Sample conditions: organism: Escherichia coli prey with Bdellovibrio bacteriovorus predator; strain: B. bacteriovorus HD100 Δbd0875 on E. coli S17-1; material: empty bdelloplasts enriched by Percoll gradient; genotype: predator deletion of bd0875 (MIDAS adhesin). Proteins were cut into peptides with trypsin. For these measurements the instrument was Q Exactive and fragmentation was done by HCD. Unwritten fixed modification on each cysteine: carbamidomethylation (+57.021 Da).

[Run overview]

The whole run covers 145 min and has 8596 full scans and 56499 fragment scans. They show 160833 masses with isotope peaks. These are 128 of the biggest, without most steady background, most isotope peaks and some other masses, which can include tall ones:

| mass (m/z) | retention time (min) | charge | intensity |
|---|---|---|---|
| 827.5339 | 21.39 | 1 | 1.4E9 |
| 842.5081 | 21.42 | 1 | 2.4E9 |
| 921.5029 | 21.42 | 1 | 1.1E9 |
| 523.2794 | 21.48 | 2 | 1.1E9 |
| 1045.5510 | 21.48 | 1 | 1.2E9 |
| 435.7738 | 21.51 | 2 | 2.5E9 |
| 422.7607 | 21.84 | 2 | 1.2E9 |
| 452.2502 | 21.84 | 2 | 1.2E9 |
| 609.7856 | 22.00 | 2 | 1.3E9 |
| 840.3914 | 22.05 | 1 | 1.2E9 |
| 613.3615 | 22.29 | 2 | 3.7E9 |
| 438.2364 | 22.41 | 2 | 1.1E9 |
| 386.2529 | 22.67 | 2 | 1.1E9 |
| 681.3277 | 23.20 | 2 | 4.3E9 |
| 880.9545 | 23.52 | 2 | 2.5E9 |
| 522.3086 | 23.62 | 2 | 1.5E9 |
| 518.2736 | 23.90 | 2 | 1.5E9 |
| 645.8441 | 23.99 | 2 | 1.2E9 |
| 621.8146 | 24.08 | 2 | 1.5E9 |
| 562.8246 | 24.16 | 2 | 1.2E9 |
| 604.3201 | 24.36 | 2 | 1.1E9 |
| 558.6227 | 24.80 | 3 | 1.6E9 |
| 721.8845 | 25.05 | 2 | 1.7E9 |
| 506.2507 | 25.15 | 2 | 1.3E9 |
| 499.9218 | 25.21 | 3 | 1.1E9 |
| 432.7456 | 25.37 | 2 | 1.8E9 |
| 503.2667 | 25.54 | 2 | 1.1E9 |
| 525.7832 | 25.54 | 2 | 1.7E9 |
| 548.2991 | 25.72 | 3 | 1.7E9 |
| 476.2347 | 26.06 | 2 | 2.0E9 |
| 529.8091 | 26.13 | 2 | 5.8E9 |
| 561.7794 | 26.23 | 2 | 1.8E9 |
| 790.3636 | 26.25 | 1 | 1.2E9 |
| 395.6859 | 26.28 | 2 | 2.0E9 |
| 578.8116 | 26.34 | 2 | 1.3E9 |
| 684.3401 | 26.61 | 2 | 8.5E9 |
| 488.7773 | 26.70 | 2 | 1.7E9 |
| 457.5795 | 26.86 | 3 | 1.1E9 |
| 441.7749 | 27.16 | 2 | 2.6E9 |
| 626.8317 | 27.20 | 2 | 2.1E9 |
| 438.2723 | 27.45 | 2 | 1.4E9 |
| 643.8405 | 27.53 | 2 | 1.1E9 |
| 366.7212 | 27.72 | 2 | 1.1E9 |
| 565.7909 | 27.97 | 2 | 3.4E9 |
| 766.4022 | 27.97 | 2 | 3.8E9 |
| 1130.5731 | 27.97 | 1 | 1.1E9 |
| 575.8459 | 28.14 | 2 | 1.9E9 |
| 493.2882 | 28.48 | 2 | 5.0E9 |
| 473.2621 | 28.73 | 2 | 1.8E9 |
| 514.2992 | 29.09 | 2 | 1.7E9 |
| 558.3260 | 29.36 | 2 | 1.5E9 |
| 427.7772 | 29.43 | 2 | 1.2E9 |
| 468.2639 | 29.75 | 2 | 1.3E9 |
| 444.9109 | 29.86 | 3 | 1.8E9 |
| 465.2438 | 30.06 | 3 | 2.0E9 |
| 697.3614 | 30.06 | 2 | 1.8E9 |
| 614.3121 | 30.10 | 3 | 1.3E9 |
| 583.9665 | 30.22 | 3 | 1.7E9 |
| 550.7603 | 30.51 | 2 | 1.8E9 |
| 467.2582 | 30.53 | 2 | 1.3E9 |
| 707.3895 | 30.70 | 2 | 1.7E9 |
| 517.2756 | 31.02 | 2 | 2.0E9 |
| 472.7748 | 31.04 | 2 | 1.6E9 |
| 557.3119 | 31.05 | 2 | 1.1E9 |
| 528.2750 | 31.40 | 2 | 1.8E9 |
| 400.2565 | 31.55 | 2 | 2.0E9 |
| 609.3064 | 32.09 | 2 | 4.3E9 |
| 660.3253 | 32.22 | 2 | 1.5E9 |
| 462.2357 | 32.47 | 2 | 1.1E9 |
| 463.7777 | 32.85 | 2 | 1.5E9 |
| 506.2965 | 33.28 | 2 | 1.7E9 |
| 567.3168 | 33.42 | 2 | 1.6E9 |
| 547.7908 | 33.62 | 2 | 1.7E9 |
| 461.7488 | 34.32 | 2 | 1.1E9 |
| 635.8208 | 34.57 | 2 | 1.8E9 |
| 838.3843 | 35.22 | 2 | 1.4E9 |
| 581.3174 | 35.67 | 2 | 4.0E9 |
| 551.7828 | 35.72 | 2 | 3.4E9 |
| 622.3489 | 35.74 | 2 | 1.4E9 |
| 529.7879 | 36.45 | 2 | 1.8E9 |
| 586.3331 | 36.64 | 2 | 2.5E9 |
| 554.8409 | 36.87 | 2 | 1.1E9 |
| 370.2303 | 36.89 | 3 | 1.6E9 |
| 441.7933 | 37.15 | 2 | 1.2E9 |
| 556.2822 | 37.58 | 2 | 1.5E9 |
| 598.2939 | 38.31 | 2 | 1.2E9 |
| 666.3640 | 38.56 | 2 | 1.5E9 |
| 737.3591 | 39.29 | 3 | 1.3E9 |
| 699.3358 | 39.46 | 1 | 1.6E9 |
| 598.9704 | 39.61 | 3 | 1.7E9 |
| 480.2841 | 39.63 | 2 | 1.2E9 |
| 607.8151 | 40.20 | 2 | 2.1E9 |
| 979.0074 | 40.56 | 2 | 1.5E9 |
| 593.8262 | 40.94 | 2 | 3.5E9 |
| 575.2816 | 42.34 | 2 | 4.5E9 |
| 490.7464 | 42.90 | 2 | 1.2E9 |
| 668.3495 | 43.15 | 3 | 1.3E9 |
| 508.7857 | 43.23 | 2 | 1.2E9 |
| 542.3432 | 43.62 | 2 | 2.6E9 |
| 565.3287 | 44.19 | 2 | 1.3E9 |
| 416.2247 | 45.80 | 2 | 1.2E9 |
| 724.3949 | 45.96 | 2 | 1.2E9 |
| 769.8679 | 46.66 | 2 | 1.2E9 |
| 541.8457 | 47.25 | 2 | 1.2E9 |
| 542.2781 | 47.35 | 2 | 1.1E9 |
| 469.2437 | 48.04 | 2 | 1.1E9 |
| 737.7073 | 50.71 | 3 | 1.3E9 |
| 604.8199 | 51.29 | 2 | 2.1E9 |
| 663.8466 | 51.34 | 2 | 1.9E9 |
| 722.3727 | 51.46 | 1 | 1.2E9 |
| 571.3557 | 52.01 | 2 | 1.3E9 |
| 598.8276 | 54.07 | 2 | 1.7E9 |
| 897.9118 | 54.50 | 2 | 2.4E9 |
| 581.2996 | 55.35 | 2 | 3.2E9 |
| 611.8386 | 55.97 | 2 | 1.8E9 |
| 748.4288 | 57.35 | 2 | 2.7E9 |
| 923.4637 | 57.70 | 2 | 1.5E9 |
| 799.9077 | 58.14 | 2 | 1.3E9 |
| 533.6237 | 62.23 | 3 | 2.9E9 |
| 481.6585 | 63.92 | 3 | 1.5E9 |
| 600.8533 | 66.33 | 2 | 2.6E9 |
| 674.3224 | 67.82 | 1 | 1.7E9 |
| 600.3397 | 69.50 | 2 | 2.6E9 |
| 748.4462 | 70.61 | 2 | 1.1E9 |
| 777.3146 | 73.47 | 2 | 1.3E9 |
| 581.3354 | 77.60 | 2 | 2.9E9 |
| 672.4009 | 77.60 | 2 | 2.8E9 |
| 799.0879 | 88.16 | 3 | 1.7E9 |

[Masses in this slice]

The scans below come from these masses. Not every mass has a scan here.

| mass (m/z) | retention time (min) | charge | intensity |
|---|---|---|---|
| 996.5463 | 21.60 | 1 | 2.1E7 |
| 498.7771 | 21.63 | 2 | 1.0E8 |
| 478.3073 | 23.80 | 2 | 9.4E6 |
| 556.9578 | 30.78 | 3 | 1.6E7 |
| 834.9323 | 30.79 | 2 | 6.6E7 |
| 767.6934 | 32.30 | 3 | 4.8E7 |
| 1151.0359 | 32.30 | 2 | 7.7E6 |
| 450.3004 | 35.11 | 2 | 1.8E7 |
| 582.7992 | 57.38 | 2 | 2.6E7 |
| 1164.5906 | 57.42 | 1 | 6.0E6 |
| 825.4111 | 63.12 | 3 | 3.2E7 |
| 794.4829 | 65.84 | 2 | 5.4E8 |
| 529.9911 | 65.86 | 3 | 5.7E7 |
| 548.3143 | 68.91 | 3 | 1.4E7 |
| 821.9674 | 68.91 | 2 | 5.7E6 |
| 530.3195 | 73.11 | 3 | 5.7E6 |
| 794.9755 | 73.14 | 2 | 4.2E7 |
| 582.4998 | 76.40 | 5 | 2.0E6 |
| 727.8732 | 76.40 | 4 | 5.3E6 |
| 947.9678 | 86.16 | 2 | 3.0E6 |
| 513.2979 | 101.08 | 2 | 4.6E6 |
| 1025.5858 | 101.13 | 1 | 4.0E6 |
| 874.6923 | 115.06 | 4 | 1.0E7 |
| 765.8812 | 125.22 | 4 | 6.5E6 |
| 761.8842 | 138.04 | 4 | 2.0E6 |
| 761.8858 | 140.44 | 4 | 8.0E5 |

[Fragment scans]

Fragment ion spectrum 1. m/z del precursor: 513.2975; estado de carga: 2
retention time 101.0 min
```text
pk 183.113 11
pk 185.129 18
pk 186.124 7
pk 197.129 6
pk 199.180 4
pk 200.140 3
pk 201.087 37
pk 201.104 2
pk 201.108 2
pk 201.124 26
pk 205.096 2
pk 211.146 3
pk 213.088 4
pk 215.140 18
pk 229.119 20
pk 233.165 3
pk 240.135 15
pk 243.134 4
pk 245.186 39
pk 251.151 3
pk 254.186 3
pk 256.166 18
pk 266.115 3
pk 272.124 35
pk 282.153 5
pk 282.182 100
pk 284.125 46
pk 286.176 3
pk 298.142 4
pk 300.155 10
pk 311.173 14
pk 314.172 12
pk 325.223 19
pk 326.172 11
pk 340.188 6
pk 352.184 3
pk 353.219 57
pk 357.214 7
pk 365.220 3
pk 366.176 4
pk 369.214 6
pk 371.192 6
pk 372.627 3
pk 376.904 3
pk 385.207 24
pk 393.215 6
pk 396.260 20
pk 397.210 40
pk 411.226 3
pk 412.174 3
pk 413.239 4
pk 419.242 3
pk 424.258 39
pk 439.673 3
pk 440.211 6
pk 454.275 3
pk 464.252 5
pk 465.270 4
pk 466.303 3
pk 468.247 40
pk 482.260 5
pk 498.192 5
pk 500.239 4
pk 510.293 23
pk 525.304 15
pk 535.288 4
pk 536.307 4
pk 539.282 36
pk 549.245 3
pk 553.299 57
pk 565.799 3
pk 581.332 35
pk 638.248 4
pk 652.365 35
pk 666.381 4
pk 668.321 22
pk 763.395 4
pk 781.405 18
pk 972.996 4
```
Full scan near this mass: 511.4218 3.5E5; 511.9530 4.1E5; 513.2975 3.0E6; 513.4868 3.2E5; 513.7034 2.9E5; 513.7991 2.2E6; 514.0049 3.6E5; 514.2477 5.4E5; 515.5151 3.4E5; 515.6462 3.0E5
Call: IDPALAAEIL 99%
Fragment assignments:
- 201.124: a2
- 229.119: b2
- 245.186: y2
- 256.166: int(ALA)
- 272.124: int(AAE)
- 282.182: int(PAL)
- 284.125: int(DPA)
- 314.172: int(AEI)
- 326.172: b3
- 353.219: int(PALA)
- 369.214: a4
- 385.207: int(LAAE)
- 397.210: b4
- 424.258: int(PALAA)
- 510.293: b5
- 553.299: int(PALAAE)
- 581.332: b6
- 652.365: b7
- 763.395: b8-H2O
- 781.405: b8

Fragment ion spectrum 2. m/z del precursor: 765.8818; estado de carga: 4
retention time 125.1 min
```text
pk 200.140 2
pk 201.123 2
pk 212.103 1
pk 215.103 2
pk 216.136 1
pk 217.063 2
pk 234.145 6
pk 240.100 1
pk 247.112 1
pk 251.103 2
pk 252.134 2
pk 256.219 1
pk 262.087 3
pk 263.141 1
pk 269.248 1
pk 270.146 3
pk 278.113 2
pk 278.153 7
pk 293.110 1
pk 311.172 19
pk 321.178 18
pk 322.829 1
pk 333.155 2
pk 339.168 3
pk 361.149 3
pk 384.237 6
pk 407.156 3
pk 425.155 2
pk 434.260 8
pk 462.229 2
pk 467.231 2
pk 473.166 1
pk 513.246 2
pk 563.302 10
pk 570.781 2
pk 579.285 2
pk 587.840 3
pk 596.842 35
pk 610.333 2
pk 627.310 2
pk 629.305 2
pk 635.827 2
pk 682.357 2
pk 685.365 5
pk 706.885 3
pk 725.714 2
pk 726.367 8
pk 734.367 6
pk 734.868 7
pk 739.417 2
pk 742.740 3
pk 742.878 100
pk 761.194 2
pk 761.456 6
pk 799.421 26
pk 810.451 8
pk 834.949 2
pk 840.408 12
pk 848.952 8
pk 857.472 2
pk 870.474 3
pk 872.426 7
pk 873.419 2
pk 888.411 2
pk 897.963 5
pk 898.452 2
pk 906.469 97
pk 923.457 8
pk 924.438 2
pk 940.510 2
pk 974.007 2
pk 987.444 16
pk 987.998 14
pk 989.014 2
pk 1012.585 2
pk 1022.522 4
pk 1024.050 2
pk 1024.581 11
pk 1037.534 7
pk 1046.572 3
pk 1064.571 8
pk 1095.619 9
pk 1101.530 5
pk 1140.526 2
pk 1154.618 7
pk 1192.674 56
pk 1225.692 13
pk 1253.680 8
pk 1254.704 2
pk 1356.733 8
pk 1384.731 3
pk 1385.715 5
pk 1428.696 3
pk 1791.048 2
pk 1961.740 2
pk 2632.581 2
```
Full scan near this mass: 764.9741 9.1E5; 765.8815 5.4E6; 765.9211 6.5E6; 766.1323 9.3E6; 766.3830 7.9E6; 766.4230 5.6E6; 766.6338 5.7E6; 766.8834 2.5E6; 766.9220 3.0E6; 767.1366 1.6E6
Call: NIRPEFDREIVDIVDYVM[+15.9949]NYEISSK 99%
Fragment assignments:
- 200.140: a2
- 201.123: int(IS)
- 215.103: int(VD)
- 216.136: y2-H2O
- 234.145: y2
- 247.112: int(VM[+15.9949])
- 262.087: int(M[+15.9949]N)
- 263.141: int(YV)
- 278.113: int(NY)
- 321.178: y3
- 384.237: b3
- 407.156: int(NYE)
- 434.260: y4
- 563.302: y5
- 570.781: b9-NH3(2+)
- 579.285: b9(2+)
- 610.333: b5
- 635.827: b10(2+)
- 685.365: b11(2+)
- 726.367: y6
- 734.367: b12-NH3(2+)
- 734.868: b12-NH3(2+) M+1
- 742.878: b12(2+)
- 799.421: b13(2+)
- 840.408: y7
- 848.952: b14(2+)
- 872.426: b7
- 897.963: b15-NH3(2+)
- 906.469: b15(2+)
- 987.444: y8
- 987.998: b16(2+)
- 1022.522: y9-CH4SO
- 1037.534: b17(2+)

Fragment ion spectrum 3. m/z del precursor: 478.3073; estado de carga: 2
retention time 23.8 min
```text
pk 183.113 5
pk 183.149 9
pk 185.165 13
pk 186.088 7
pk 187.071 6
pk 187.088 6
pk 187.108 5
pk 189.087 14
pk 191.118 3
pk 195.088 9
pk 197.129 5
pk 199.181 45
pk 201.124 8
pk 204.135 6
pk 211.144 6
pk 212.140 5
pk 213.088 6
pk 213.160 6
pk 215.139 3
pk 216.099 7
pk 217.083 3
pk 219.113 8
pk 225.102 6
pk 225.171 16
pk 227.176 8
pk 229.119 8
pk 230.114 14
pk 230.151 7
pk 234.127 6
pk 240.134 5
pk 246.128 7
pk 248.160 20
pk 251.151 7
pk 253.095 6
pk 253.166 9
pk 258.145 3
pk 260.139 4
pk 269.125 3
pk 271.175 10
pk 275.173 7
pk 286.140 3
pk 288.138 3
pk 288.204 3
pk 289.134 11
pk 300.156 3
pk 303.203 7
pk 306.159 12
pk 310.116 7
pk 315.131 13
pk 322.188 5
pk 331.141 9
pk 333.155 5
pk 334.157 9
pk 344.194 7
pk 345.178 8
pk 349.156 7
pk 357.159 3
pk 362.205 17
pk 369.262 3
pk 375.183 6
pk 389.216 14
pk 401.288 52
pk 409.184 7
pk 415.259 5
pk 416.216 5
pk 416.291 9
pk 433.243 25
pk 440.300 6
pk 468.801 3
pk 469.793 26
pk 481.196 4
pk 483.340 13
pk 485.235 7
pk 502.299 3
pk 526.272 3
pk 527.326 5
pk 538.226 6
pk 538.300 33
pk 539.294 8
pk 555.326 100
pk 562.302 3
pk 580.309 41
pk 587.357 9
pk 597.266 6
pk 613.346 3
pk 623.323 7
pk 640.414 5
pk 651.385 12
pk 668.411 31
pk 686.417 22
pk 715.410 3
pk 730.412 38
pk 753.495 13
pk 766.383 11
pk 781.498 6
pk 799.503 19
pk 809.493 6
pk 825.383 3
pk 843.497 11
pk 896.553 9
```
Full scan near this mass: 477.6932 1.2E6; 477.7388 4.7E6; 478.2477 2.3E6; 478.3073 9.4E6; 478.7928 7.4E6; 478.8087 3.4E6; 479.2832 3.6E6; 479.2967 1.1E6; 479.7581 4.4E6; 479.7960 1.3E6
Call: RLVADLIR 99%
Fragment assignments:
- 212.140: b4-NH3(2+)
- 253.166: b2-NH3
- 271.175: y2-NH3
- 286.140: int(VAD)
- 288.204: y2
- 300.156: int(ADL)
- 369.262: b3
- 401.288: y3
- 440.300: b4
- 469.793: precursor-NH3(2+)
- 538.300: b5-NH3
- 555.326: b5
- 587.357: y5
- 640.414: a6
- 651.385: b6-NH3
- 668.411: b6
- 686.417: y6
- 753.495: a7
- 781.498: b7
- 799.503: y7

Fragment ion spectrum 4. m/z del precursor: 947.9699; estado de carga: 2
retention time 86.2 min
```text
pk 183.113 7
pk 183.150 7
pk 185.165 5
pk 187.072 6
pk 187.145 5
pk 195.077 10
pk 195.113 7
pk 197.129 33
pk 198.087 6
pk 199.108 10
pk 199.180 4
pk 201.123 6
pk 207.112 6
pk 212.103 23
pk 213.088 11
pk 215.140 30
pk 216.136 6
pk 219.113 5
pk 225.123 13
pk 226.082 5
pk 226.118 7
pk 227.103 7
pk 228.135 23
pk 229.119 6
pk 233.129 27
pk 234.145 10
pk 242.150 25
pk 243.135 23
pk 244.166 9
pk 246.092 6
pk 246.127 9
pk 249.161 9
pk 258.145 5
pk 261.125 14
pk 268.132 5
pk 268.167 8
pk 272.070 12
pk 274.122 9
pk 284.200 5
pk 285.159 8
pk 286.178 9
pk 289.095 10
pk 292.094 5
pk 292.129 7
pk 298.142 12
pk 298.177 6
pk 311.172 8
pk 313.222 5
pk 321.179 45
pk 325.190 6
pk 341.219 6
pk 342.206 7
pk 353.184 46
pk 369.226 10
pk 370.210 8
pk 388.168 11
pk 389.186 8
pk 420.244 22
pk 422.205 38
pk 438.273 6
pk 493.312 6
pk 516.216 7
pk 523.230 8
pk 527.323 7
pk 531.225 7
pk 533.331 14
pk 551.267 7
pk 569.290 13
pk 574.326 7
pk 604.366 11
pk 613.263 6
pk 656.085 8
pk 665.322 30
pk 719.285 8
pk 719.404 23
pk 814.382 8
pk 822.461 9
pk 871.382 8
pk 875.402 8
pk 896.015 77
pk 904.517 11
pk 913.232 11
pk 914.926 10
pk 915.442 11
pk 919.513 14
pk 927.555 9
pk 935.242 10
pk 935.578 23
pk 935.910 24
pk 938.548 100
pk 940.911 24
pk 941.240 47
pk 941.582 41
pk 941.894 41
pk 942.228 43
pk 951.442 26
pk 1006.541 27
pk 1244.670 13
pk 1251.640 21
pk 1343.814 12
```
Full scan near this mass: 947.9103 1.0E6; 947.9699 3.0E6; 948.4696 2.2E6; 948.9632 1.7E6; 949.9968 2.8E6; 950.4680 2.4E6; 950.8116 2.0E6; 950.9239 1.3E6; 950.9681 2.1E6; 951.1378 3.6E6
Call: ELQCINMSSLDALVSSK 99%
Fragment assignments:
- 215.140: a2
- 216.136: y2-H2O
- 225.123: b2-H2O
- 234.145: y2
- 243.135: b2
- 284.200: int(ALV)
- 321.179: y3
- 353.184: b3-H2O
- 388.168: int(CIN)
- 420.244: y4
- 531.225: b4
- 533.331: y5
- 569.290: y11(2+)
- 604.366: y6
- 719.404: y7
- 871.382: b7-H2O
- 919.513: y9
- 1006.541: y10
- 1251.640: y12

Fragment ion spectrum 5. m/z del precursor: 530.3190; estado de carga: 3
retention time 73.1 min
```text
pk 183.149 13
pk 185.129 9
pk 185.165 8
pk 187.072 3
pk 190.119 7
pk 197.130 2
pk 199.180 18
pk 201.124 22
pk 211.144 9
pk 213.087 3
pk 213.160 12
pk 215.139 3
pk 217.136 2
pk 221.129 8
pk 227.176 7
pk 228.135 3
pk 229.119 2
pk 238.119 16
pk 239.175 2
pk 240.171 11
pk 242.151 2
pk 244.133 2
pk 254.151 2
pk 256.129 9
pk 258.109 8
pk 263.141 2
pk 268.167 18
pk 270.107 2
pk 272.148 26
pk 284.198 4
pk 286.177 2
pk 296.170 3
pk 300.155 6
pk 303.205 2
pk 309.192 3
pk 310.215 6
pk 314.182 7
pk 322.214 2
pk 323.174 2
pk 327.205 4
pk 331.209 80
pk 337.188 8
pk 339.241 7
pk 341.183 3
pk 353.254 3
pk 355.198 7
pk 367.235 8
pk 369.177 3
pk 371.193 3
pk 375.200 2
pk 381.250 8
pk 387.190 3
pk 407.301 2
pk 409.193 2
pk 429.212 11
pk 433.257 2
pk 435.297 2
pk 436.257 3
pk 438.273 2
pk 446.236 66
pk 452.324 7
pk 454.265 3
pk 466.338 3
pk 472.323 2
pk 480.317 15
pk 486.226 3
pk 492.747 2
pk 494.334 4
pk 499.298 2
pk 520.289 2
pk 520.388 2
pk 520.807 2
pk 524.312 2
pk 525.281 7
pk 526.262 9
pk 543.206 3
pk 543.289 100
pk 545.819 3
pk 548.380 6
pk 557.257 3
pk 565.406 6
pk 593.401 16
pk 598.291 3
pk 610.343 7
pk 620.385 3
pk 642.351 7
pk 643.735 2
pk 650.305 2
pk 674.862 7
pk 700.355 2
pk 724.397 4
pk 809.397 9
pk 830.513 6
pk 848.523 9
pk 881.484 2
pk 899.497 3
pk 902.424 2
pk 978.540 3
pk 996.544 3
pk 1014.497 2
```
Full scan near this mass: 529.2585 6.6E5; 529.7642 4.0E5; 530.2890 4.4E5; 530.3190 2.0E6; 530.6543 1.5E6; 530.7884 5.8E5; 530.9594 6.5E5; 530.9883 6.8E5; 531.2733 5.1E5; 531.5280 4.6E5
Call: LLGPIVPGTVVPN[+0.9840]GVR 99%
Fragment assignments:
- 183.149: int(PI-CO)
- 185.165: int(IV-CO)
- 197.130: int(VP)
- 199.180: a2
- 201.124: int(TV)
- 211.144: int(PI)
- 213.087: int(PN[+0.9840])
- 213.160: int(IV)
- 227.176: b2
- 238.119: int(PGT-H2O)
- 254.151: int(VPG)
- 256.129: int(PGT)
- 268.167: int(LGP)
- 270.107: int(PN[+0.9840]G)
- 272.148: y5(2+)
- 284.198: b3
- 310.215: int(PIV)
- 314.182: y3-NH3
- 331.209: y3
- 353.254: a4
- 355.198: int(VPGT)
- 367.235: int(GPIV)
- 369.177: int(VPN[+0.9840]G)
- 381.250: b4
- 429.212: y4-NH3
- 446.236: y4
- 454.265: int(PGTVV)
- 466.338: a5
- 494.334: b5
- 524.312: precursor-H2O(3+)
- 526.262: y5-NH3
- 543.289: y5
- 565.406: a6
- 593.401: b6
- 642.351: y6
- 724.397: y7-NH3
- 830.513: b9-H2O
- 848.523: b9
- 881.484: y9-H2O
- 899.497: y9
- 978.540: y10-H2O
- 996.544: y10

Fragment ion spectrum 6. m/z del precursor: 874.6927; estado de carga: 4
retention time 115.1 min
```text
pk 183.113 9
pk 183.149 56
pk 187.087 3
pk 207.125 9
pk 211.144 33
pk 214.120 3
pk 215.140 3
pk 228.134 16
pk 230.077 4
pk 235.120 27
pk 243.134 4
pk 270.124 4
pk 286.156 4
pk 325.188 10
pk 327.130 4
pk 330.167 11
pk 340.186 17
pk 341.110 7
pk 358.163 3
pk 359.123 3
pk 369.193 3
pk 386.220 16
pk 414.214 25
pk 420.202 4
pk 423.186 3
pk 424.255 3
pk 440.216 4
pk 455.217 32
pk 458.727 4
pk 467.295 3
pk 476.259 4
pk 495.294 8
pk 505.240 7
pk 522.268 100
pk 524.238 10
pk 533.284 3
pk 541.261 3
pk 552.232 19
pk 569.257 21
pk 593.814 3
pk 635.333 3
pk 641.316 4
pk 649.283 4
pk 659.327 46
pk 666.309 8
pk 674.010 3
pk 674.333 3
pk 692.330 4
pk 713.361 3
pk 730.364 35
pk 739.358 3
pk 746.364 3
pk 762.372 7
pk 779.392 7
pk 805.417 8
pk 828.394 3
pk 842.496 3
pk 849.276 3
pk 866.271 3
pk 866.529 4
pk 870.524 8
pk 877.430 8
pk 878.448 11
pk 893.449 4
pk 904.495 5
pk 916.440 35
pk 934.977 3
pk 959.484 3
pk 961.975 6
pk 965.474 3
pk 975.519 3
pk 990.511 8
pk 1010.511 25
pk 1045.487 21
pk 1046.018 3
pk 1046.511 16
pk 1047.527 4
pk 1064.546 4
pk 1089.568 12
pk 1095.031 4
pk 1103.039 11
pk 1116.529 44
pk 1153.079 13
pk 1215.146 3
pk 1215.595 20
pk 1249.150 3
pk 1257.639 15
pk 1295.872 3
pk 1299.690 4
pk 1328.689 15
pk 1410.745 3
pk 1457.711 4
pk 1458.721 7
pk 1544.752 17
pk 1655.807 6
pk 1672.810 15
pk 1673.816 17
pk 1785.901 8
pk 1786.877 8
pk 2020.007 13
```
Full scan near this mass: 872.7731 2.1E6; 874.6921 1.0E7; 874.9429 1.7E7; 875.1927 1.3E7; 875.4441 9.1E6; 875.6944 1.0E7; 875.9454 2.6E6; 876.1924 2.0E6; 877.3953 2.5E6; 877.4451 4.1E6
Call: AGVWPLEDNPLVNAPHIQSELVAEWAHPYSR 99%
Fragment assignments:
- 183.149: int(PL-CO)
- 207.125: int(PH-CO)
- 211.144: int(PL)
- 214.120: int(VN)
- 215.140: int(LE-CO)
- 228.134: b3
- 230.077: int(DN)
- 235.120: int(PH)
- 243.134: int(LE)
- 286.156: int(VW)
- 325.188: int(NPL)
- 327.130: int(DNP)
- 330.167: y5(2+)
- 340.186: int(PLE)
- 341.110: int(EDN-H2O)
- 358.163: int(LED)
- 359.123: int(EDN)
- 386.220: a4
- 414.214: b4
- 420.202: int(NAPH)
- 424.255: int(NPLV)
- 440.216: int(DNPL)
- 455.217: int(PLED)
- 458.727: y7(2+)
- 476.259: int(PHIQ)
- 495.294: int(PLVNA)
- 505.240: y4-NH3
- 522.268: y4
- 569.257: int(PLEDN)
- 641.316: y5-H2O
- 659.327: y5
- 666.309: int(PLEDNP)
- 674.010: y17(3+)
- 730.364: y6
- 828.394: y14-NH3(2+)
- 893.449: y15(2+)
- 916.440: y7
- 961.975: y16(2+)
- 1010.511: y17(2+)
- 1045.487: y8
- 1046.018: y18(2+)
- 1103.039: y19(2+)
- 1116.529: y9
- 1215.595: y10
- 1249.150: y22-NH3(2+)
- 1257.639: y22(2+)
- 1328.689: y11
- 1457.711: y12
- 1458.721: b14-H2O
- 1544.752: y13
- 1655.807: y14-NH3
- 1672.810: y14
- 1673.816: y14 M+1
- 1785.901: y15
- 2020.007: y17

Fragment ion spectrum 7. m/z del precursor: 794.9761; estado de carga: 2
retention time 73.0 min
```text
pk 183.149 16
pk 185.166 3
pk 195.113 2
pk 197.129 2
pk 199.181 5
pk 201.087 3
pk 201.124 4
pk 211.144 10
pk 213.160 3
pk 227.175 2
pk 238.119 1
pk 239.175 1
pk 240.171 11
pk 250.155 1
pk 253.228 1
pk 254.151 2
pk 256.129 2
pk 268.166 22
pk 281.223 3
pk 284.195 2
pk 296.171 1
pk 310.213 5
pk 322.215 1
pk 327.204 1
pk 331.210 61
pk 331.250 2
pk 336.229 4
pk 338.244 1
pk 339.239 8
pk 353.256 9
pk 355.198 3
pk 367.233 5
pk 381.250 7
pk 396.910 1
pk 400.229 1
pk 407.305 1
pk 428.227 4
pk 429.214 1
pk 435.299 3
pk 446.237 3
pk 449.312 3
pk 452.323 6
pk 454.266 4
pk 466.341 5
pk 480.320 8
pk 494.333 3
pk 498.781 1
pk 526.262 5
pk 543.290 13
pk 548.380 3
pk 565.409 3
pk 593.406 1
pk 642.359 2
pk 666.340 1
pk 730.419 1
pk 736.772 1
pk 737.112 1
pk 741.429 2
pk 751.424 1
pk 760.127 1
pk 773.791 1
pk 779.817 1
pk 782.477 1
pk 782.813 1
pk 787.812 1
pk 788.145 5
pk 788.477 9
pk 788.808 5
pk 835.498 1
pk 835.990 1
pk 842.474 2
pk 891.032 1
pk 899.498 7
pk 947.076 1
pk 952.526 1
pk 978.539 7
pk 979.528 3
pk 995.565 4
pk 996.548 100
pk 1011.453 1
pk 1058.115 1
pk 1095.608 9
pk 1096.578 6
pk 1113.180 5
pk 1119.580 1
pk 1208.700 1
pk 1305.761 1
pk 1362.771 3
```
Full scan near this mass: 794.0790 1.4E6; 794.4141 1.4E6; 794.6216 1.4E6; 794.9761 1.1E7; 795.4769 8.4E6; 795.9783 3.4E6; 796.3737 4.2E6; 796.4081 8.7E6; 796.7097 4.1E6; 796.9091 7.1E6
Same neutral mass as scan 5, at another charge and at about the same time. Shared peaks include that scan's b5, b6, y3, y4, y5, y6, y9 and y10.
Call: LLGPIVPGTVVPN[+0.9840]GVR 98%
Fragment assignments:
- 183.149: int(PI-CO)
- 185.166: int(IV-CO)
- 197.129: int(VP)
- 199.181: a2
- 201.124: int(TV)
- 211.144: int(PI)
- 213.160: int(IV)
- 227.175: b2
- 238.119: int(PGT-H2O)
- 254.151: int(VPG)
- 256.129: int(PGT)
- 268.166: int(LGP)
- 284.195: b3
- 310.213: int(PIV)
- 331.210: y3
- 353.256: a4
- 355.198: int(VPGT)
- 367.233: int(GPIV)
- 381.250: b4
- 428.227: y4-H2O
- 429.214: y4-NH3
- 446.237: y4
- 454.266: int(PGTVV)
- 466.341: a5
- 494.333: b5
- 498.781: y10(2+)
- 526.262: y5-NH3
- 543.290: y5
- 565.409: a6
- 593.406: b6
- 642.359: y6
- 741.429: y7
- 842.474: y8
- 899.498: y9
- 978.539: y10-H2O
- 979.528: y10-NH3
- 996.548: y10
- 1095.608: y11
- 1208.700: y12
- 1305.761: y13
- 1362.771: y14

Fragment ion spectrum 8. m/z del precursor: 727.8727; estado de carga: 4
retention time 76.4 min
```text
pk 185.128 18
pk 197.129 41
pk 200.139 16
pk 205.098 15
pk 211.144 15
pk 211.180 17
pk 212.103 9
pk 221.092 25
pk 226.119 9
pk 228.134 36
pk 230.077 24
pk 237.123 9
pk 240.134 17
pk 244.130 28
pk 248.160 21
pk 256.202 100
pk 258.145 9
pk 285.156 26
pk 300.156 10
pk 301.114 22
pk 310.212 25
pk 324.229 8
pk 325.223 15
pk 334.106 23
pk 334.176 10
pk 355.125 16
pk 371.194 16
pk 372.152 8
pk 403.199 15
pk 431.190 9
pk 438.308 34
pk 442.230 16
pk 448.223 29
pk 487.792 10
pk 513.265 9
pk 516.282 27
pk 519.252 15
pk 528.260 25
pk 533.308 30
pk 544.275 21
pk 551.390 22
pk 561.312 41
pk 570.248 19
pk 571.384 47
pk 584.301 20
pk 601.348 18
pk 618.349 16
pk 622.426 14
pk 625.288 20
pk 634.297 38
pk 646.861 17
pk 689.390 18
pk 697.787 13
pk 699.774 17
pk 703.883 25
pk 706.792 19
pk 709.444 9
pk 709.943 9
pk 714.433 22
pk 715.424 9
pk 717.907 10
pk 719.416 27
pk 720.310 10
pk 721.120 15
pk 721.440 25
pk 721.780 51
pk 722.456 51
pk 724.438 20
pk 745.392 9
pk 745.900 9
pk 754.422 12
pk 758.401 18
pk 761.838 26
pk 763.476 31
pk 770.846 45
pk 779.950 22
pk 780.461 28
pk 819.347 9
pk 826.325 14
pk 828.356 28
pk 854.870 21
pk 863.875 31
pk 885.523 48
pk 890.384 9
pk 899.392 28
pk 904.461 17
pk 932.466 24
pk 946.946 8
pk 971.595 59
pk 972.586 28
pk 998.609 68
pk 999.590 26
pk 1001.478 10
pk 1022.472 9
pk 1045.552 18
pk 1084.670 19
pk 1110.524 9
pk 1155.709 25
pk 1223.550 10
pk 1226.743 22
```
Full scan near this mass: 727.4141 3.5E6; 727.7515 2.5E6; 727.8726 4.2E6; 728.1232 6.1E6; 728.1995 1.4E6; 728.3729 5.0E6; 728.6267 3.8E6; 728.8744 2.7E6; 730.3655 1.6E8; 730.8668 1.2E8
Call: YGLNIKPVILAADGSEPDLSQQALTEK and a calcium ion in place of two protons (+37.947 Da), position not fixed by the fragments 90%
Fragment assignments:
- 221.092: b2
- 258.145: y2-H2O
- 285.156: int(GLN)
- 310.212: int(PVI)
- 325.223: int(KPV)
- 334.176: b3
- 371.194: int(LAAD)
- 431.190: b4-NH3
- 438.308: int(IKPV)
- 448.223: b4
- 533.308: a5
- 544.275: b5-NH3
- 561.312: b5
- 625.288: y11-H2O(2+)
- 634.297: y11(2+)
- 689.390: b6
- 761.838: y14-H2O(2+)
- 770.846: y14(2+)
- 819.347: y15-H2O(2+)
- 828.356: y15(2+)
- 854.870: y16-H2O(2+)
- 863.875: y16(2+)
- 885.523: b8
- 890.384: y17-H2O(2+)
- 899.392: y17(2+)
- 904.461: y8
- 946.946: y18-H2O(2+)
- 998.609: b9
- 1110.524: y21(2+)

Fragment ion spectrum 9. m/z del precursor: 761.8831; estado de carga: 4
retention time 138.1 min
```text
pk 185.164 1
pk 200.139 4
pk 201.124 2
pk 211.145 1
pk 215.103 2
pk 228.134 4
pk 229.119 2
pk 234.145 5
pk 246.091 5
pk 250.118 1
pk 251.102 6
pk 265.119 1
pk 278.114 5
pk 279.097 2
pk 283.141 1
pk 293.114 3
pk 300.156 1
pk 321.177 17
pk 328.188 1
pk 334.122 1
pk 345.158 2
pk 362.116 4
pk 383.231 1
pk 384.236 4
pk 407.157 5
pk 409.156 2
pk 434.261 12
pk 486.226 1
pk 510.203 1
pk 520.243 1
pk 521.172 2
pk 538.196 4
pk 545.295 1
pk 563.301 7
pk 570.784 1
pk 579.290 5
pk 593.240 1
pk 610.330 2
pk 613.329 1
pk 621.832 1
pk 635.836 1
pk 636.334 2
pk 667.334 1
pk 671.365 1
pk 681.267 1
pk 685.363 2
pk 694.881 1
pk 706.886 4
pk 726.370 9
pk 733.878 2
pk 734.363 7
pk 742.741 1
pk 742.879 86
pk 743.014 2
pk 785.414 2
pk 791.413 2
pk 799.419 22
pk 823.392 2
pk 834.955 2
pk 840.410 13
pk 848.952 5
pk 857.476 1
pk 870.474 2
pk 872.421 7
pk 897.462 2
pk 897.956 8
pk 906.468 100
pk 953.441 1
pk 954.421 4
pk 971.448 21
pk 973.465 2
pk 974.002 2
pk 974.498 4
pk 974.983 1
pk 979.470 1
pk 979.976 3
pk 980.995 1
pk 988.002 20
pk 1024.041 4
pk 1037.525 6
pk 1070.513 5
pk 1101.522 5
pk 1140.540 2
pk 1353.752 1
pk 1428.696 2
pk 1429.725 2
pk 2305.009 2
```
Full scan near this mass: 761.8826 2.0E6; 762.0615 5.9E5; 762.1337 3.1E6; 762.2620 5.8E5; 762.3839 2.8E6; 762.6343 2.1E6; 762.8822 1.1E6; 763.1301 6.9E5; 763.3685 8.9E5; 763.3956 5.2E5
Compared with scan 2, the neutral mass is about 15.99 Da lighter. Recurring here: that scan's b16(2+), b17(2+), y2, y3, y4, y5, y6 and y7. Shifted by that mass: scan 2's y8 to 971.448.
Call: NIRPEFDREIVDIVDYVMNYEISSK 99%
Fragment assignments:
- 200.139: a2
- 201.124: int(IS)
- 215.103: int(VD)
- 228.134: b2
- 229.119: int(DI)
- 234.145: y2
- 246.091: int(MN)
- 250.118: int(NY-CO)
- 251.102: int(DY-CO)
- 265.119: int(YE-CO)
- 278.114: int(NY)
- 279.097: int(DY)
- 293.114: int(YE)
- 321.177: y3
- 328.188: int(IVD)
- 345.158: int(VMN)
- 384.236: b3
- 407.157: int(NYE)
- 409.156: int(MNY)
- 434.261: y4
- 486.226: y8(2+)
- 520.243: int(NYEI)
- 538.196: int(MNYE)
- 545.295: y5-H2O
- 563.301: y5
- 579.290: b9(2+)
- 610.330: b5
- 635.836: b10(2+)
- 636.334: b10(2+) M+1
- 685.363: b11(2+)
- 726.370: y6
- 733.878: b12-H2O(2+)
- 734.363: b12-NH3(2+)
- 742.879: b12(2+)
- 799.419: b13(2+)
- 823.392: y7-NH3
- 840.410: y7
- 848.952: b14(2+)
- 872.421: b7
- 897.462: b15-H2O(2+)
- 897.956: b15-NH3(2+)
- 906.468: b15(2+)
- 953.441: y8-H2O
- 954.421: y8-NH3
- 971.448: y8
- 988.002: b16(2+)
- 1037.525: b17(2+)
- 1070.513: y9
- 1140.540: b9-NH3

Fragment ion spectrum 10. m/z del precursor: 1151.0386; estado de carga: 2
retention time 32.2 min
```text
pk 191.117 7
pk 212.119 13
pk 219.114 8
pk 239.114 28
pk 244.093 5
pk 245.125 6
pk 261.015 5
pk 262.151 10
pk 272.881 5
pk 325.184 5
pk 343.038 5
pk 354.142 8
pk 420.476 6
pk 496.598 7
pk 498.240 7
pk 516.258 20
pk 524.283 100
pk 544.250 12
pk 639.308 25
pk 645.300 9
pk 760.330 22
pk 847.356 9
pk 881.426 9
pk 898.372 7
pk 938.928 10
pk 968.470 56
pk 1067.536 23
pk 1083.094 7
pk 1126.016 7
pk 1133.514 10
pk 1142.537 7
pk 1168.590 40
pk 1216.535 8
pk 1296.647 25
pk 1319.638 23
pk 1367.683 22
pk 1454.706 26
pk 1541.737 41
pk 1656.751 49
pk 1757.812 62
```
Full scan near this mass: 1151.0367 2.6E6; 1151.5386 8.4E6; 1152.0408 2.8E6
Call: FASTHTDSSAQTVSLEDYVSR 99%
Fragment assignments:
- 191.117: a2
- 219.114: b2
- 239.114: int(TH)
- 245.125: y2-NH3
- 262.151: y2
- 354.142: int(HTD)
- 516.258: a5
- 524.283: y4
- 544.250: b5
- 639.308: y5
- 645.300: b6
- 760.330: b7
- 847.356: b8
- 881.426: y7
- 938.928: y17-H2O(2+)
- 968.470: y8
- 1067.536: y9
- 1142.537: precursor-NH3(2+)
- 1168.590: y10
- 1216.535: b12-H2O
- 1296.647: y11
- 1367.683: y12
- 1454.706: y13
- 1541.737: y14
- 1656.751: y15
- 1757.812: y16

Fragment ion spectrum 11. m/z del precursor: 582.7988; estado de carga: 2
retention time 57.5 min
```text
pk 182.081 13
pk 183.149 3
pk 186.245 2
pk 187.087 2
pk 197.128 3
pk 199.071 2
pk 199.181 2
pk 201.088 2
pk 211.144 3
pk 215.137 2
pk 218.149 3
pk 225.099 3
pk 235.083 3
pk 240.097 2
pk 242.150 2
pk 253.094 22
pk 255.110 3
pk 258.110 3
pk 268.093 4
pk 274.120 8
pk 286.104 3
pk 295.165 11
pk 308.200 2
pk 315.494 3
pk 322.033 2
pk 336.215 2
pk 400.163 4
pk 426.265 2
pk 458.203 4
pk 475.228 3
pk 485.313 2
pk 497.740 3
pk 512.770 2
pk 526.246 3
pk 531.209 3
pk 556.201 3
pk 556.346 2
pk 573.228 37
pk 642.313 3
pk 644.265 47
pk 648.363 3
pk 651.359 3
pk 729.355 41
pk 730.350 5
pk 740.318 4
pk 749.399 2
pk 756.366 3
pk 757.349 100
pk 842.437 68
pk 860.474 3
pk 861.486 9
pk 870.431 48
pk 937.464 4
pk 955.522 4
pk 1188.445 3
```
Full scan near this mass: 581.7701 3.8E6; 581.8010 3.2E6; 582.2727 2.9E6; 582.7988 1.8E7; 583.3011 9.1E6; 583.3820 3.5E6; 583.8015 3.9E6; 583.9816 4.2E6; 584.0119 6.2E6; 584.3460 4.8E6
Call: DRGEDALIIY 99%
Fragment assignments:
- 182.081: y1
- 255.110: b2-NH3
- 295.165: y2
- 458.203: b4
- 556.201: b5-NH3
- 573.228: b5
- 644.265: b6
- 729.355: a7
- 740.318: b7-NH3
- 757.349: b7
- 842.437: a8
- 870.431: b8

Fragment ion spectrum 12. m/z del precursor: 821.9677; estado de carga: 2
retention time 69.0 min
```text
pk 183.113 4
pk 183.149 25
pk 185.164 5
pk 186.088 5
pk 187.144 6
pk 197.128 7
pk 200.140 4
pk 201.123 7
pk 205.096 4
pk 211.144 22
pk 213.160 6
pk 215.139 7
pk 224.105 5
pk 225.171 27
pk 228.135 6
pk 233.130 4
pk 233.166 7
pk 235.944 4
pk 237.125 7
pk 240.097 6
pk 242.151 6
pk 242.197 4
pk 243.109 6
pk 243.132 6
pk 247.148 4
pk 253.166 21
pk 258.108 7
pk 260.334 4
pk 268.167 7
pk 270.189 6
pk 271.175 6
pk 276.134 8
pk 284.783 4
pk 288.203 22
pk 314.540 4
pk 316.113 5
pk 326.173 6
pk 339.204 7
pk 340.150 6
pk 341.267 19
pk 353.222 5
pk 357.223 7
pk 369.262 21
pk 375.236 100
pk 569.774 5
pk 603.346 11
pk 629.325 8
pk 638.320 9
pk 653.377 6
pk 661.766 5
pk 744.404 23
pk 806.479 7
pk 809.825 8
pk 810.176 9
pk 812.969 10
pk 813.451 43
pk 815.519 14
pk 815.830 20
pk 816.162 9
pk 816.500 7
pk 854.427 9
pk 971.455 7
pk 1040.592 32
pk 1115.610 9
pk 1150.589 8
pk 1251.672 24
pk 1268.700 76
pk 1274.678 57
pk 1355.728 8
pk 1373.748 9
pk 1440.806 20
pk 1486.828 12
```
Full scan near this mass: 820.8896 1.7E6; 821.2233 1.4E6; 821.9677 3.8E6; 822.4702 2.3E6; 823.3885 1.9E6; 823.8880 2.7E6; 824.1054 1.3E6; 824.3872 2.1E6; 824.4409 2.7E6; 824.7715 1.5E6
Call: RLVPLQGFELDSLR 90%
Fragment assignments:
- 183.113: int(SL-H2O)
- 183.149: int(PL-CO)
- 185.164: int(LV-CO)
- 186.088: int(QG)
- 197.128: int(VP)
- 201.123: int(SL)
- 205.096: int(GF)
- 211.144: int(PL)
- 213.160: int(LV)
- 215.139: int(EL-CO)
- 242.151: int(LQ)
- 242.197: a2
- 243.132: int(EL)
- 253.166: b2-NH3
- 271.175: y2-NH3
- 288.203: y2
- 339.204: int(PLQ)
- 341.267: a3
- 357.223: y3-H2O
- 369.262: b3
- 375.236: y3
- 603.346: y5
- 629.325: y11-NH3(2+)
- 812.969: precursor-H2O(2+)
- 813.451: precursor-NH3(2+)
- 1040.592: b9
- 1251.672: b11-NH3
- 1268.700: b11
- 1274.678: y11
- 1355.728: b12
- 1373.748: y12
- 1486.828: y13

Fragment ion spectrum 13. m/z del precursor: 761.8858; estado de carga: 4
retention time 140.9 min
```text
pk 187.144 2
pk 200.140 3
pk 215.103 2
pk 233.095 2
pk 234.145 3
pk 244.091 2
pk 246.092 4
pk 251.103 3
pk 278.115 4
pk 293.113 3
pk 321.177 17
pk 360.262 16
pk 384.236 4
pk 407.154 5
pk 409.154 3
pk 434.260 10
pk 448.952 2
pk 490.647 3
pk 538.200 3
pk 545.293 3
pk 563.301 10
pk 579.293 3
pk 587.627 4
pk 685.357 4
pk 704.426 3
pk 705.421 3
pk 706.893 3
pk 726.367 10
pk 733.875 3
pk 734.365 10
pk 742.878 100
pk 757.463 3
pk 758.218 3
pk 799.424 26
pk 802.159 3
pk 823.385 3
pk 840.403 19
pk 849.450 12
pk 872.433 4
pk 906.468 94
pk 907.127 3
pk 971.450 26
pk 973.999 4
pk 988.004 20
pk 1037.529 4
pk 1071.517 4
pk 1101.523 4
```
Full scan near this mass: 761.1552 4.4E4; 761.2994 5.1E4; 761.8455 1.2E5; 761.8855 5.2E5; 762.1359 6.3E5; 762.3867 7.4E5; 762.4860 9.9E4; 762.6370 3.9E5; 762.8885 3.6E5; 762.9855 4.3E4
The same precursor as scan 9, but 3 min later. Recurring here: scan 9's b17(2+), y2, y3, y4, y5, y6, y7 and y8.
Call: NIRPEFDREIVDIVDYVMNYEISSK 99%
Fragment assignments:
- 200.140: a2
- 215.103: int(VD)
- 234.145: y2
- 246.092: int(MN)
- 278.115: int(NY)
- 293.113: int(YE)
- 321.177: y3
- 384.236: b3
- 407.154: int(NYE)
- 409.154: int(MNY)
- 434.260: y4
- 538.200: int(MNYE)
- 545.293: y5-H2O
- 563.301: y5
- 579.293: b9(2+)
- 685.357: b11(2+)
- 726.367: y6
- 733.875: b12-H2O(2+)
- 734.365: b12-NH3(2+)
- 742.878: b12(2+)
- 799.424: b13(2+)
- 823.385: y7-NH3
- 840.403: y7
- 872.433: b7
- 906.468: b15(2+)
- 971.450: y8
- 988.004: b16(2+)
- 1037.529: b17(2+)

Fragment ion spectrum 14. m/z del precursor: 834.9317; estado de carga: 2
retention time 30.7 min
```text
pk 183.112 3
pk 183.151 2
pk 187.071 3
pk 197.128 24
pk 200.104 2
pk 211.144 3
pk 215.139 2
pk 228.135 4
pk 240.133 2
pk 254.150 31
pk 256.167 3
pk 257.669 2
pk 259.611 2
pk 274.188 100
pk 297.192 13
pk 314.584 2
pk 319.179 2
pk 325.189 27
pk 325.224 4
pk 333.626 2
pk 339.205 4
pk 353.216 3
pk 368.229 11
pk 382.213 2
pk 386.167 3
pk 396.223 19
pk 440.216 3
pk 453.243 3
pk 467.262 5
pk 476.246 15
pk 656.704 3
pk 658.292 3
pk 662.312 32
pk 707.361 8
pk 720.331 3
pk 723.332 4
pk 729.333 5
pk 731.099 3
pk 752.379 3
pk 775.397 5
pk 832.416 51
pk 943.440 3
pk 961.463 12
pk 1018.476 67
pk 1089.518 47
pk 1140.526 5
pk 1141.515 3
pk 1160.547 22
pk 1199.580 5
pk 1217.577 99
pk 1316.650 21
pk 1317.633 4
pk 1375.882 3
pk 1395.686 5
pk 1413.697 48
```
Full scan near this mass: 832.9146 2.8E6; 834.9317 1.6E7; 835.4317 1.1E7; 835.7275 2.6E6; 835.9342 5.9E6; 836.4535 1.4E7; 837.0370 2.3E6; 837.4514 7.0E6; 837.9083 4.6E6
Call: AAIPVGAAGEGIGESDVR 99%
Fragment assignments:
- 183.151: int(IP-CO)
- 187.071: int(GE)
- 197.128: int(PV)
- 200.104: int(GAA)
- 211.144: int(IP)
- 228.135: int(VGA)
- 254.150: int(PVG)
- 256.167: b3
- 274.188: y2
- 325.189: int(PVGA)
- 325.224: a4
- 353.216: b4
- 396.223: int(PVGAA)
- 453.243: int(PVGAAG)
- 476.246: y4
- 662.312: y6
- 707.361: y15(2+)
- 775.397: y7
- 832.416: y8
- 943.440: y9-H2O
- 961.463: y9
- 1018.476: y10
- 1089.518: y11
- 1160.547: y12
- 1199.580: y13-H2O
- 1217.577: y13
- 1316.650: y14
- 1395.686: b16
- 1413.697: y15

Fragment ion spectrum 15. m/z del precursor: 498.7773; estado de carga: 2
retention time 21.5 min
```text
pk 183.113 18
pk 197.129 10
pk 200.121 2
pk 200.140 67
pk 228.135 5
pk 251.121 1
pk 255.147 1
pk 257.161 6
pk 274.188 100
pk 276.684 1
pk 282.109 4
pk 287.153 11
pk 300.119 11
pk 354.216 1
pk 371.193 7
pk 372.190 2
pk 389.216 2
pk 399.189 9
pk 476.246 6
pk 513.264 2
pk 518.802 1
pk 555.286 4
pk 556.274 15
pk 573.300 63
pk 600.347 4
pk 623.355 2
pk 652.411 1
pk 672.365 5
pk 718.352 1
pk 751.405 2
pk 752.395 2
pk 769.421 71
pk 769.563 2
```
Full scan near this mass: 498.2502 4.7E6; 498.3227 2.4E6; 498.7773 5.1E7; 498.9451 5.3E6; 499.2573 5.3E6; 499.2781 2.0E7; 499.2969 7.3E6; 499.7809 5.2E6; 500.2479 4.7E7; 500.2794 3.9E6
Call: NIPVPSDVR 99%
Fragment assignments:
- 197.129: int(PV)
- 200.140: a2
- 228.135: b2
- 257.161: y2-NH3
- 274.188: y2
- 282.109: int(PSD-H2O)
- 287.153: y5(2+)
- 300.119: int(PSD)
- 372.190: y3-NH3
- 389.216: y3
- 399.189: int(VPSD)
- 476.246: y4
- 555.286: y5-H2O
- 556.274: y5-NH3
- 573.300: y5
- 672.365: y6
- 751.405: y7-H2O
- 752.395: y7-NH3
- 769.421: y7

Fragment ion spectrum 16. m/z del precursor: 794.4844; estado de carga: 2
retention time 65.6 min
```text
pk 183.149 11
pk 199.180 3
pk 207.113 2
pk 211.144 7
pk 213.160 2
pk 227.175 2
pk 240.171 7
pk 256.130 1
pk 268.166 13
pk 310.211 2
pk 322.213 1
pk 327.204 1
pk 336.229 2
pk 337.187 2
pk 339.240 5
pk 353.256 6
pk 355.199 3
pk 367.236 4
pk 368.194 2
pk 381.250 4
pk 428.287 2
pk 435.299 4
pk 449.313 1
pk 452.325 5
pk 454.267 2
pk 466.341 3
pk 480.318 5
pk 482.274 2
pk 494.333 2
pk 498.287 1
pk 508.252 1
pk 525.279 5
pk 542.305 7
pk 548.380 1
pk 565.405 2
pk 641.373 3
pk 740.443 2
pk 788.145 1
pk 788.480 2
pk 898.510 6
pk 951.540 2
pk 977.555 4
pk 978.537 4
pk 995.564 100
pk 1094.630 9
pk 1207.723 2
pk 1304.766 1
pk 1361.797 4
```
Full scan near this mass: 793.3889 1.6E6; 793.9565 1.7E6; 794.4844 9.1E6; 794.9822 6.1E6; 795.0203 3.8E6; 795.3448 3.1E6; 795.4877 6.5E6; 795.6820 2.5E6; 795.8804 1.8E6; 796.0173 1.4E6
Relative to scan 5, this peptide measures about 0.98 Da lighter. The peaks in common include that scan's b2, b4 and b5. Shifted by that mass: scan 5's y5 to 542.305, y6 to 641.373, y9 to 898.510, y10 to 995.564.
Call: LLGPIVPGTVVPNGVR 99%
Fragment assignments:
- 183.149: int(PI-CO)
- 199.180: a2
- 211.144: int(PI)
- 213.160: int(IV)
- 227.175: b2
- 256.130: int(PGT)
- 268.166: int(LGP)
- 310.211: int(PIV)
- 353.256: a4
- 355.199: int(VPGT)
- 367.236: int(GPIV)
- 368.194: int(VPNG)
- 381.250: b4
- 454.267: int(PGTVV)
- 466.341: a5
- 494.333: b5
- 498.287: y10(2+)
- 525.279: y5-NH3
- 542.305: y5
- 641.373: y6
- 740.443: y7
- 898.510: y9
- 977.555: y10-H2O
- 978.537: y10-NH3
- 995.564: y10
- 1094.630: y11
- 1207.723: y12
- 1304.766: y13
- 1361.797: y14

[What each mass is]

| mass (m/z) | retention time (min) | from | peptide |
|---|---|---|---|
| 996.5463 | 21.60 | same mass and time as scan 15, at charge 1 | NIPVPSDVR |
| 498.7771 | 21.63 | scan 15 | NIPVPSDVR |
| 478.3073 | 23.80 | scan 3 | RLVADLIR |
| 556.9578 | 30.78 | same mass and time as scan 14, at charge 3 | AAIPVGAAGEGIGESDVR |
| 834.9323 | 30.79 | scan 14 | AAIPVGAAGEGIGESDVR |
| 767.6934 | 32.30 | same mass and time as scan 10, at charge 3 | FASTHTDSSAQTVSLEDYVSR |
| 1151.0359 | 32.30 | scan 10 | FASTHTDSSAQTVSLEDYVSR |
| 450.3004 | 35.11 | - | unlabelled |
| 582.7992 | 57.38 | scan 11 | DRGEDALIIY |
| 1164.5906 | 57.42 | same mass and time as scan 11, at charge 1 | DRGEDALIIY |
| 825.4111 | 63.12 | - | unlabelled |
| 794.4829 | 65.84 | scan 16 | LLGPIVPGTVVPNGVR |
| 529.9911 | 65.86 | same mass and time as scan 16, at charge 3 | LLGPIVPGTVVPNGVR |
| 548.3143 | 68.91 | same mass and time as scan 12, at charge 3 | RLVPLQGFELDSLR |
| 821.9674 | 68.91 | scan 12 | RLVPLQGFELDSLR |
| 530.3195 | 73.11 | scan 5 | LLGPIVPGTVVPN[+0.9840]GVR |
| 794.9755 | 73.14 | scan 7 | LLGPIVPGTVVPN[+0.9840]GVR |
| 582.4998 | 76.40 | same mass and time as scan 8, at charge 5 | YGLNIKPVILAADGSEPDLSQQALTEK + a calcium ion in place of two protons (+37.947 Da) (site open) |
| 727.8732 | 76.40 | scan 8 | YGLNIKPVILAADGSEPDLSQQALTEK plus a calcium ion in place of two protons (+37.947 Da), site not determined |
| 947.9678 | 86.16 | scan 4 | ELQCINMSSLDALVSSK |
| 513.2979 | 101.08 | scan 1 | IDPALAAEIL |
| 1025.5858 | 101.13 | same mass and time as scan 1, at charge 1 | IDPALAAEIL |
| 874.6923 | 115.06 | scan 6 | AGVWPLEDNPLVNAPHIQSELVAEWAHPYSR |
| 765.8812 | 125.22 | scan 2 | NIRPEFDREIVDIVDYVM[+15.9949]NYEISSK |
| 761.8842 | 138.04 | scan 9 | NIRPEFDREIVDIVDYVMNYEISSK |
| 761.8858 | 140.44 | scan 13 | NIRPEFDREIVDIVDYVMNYEISSK |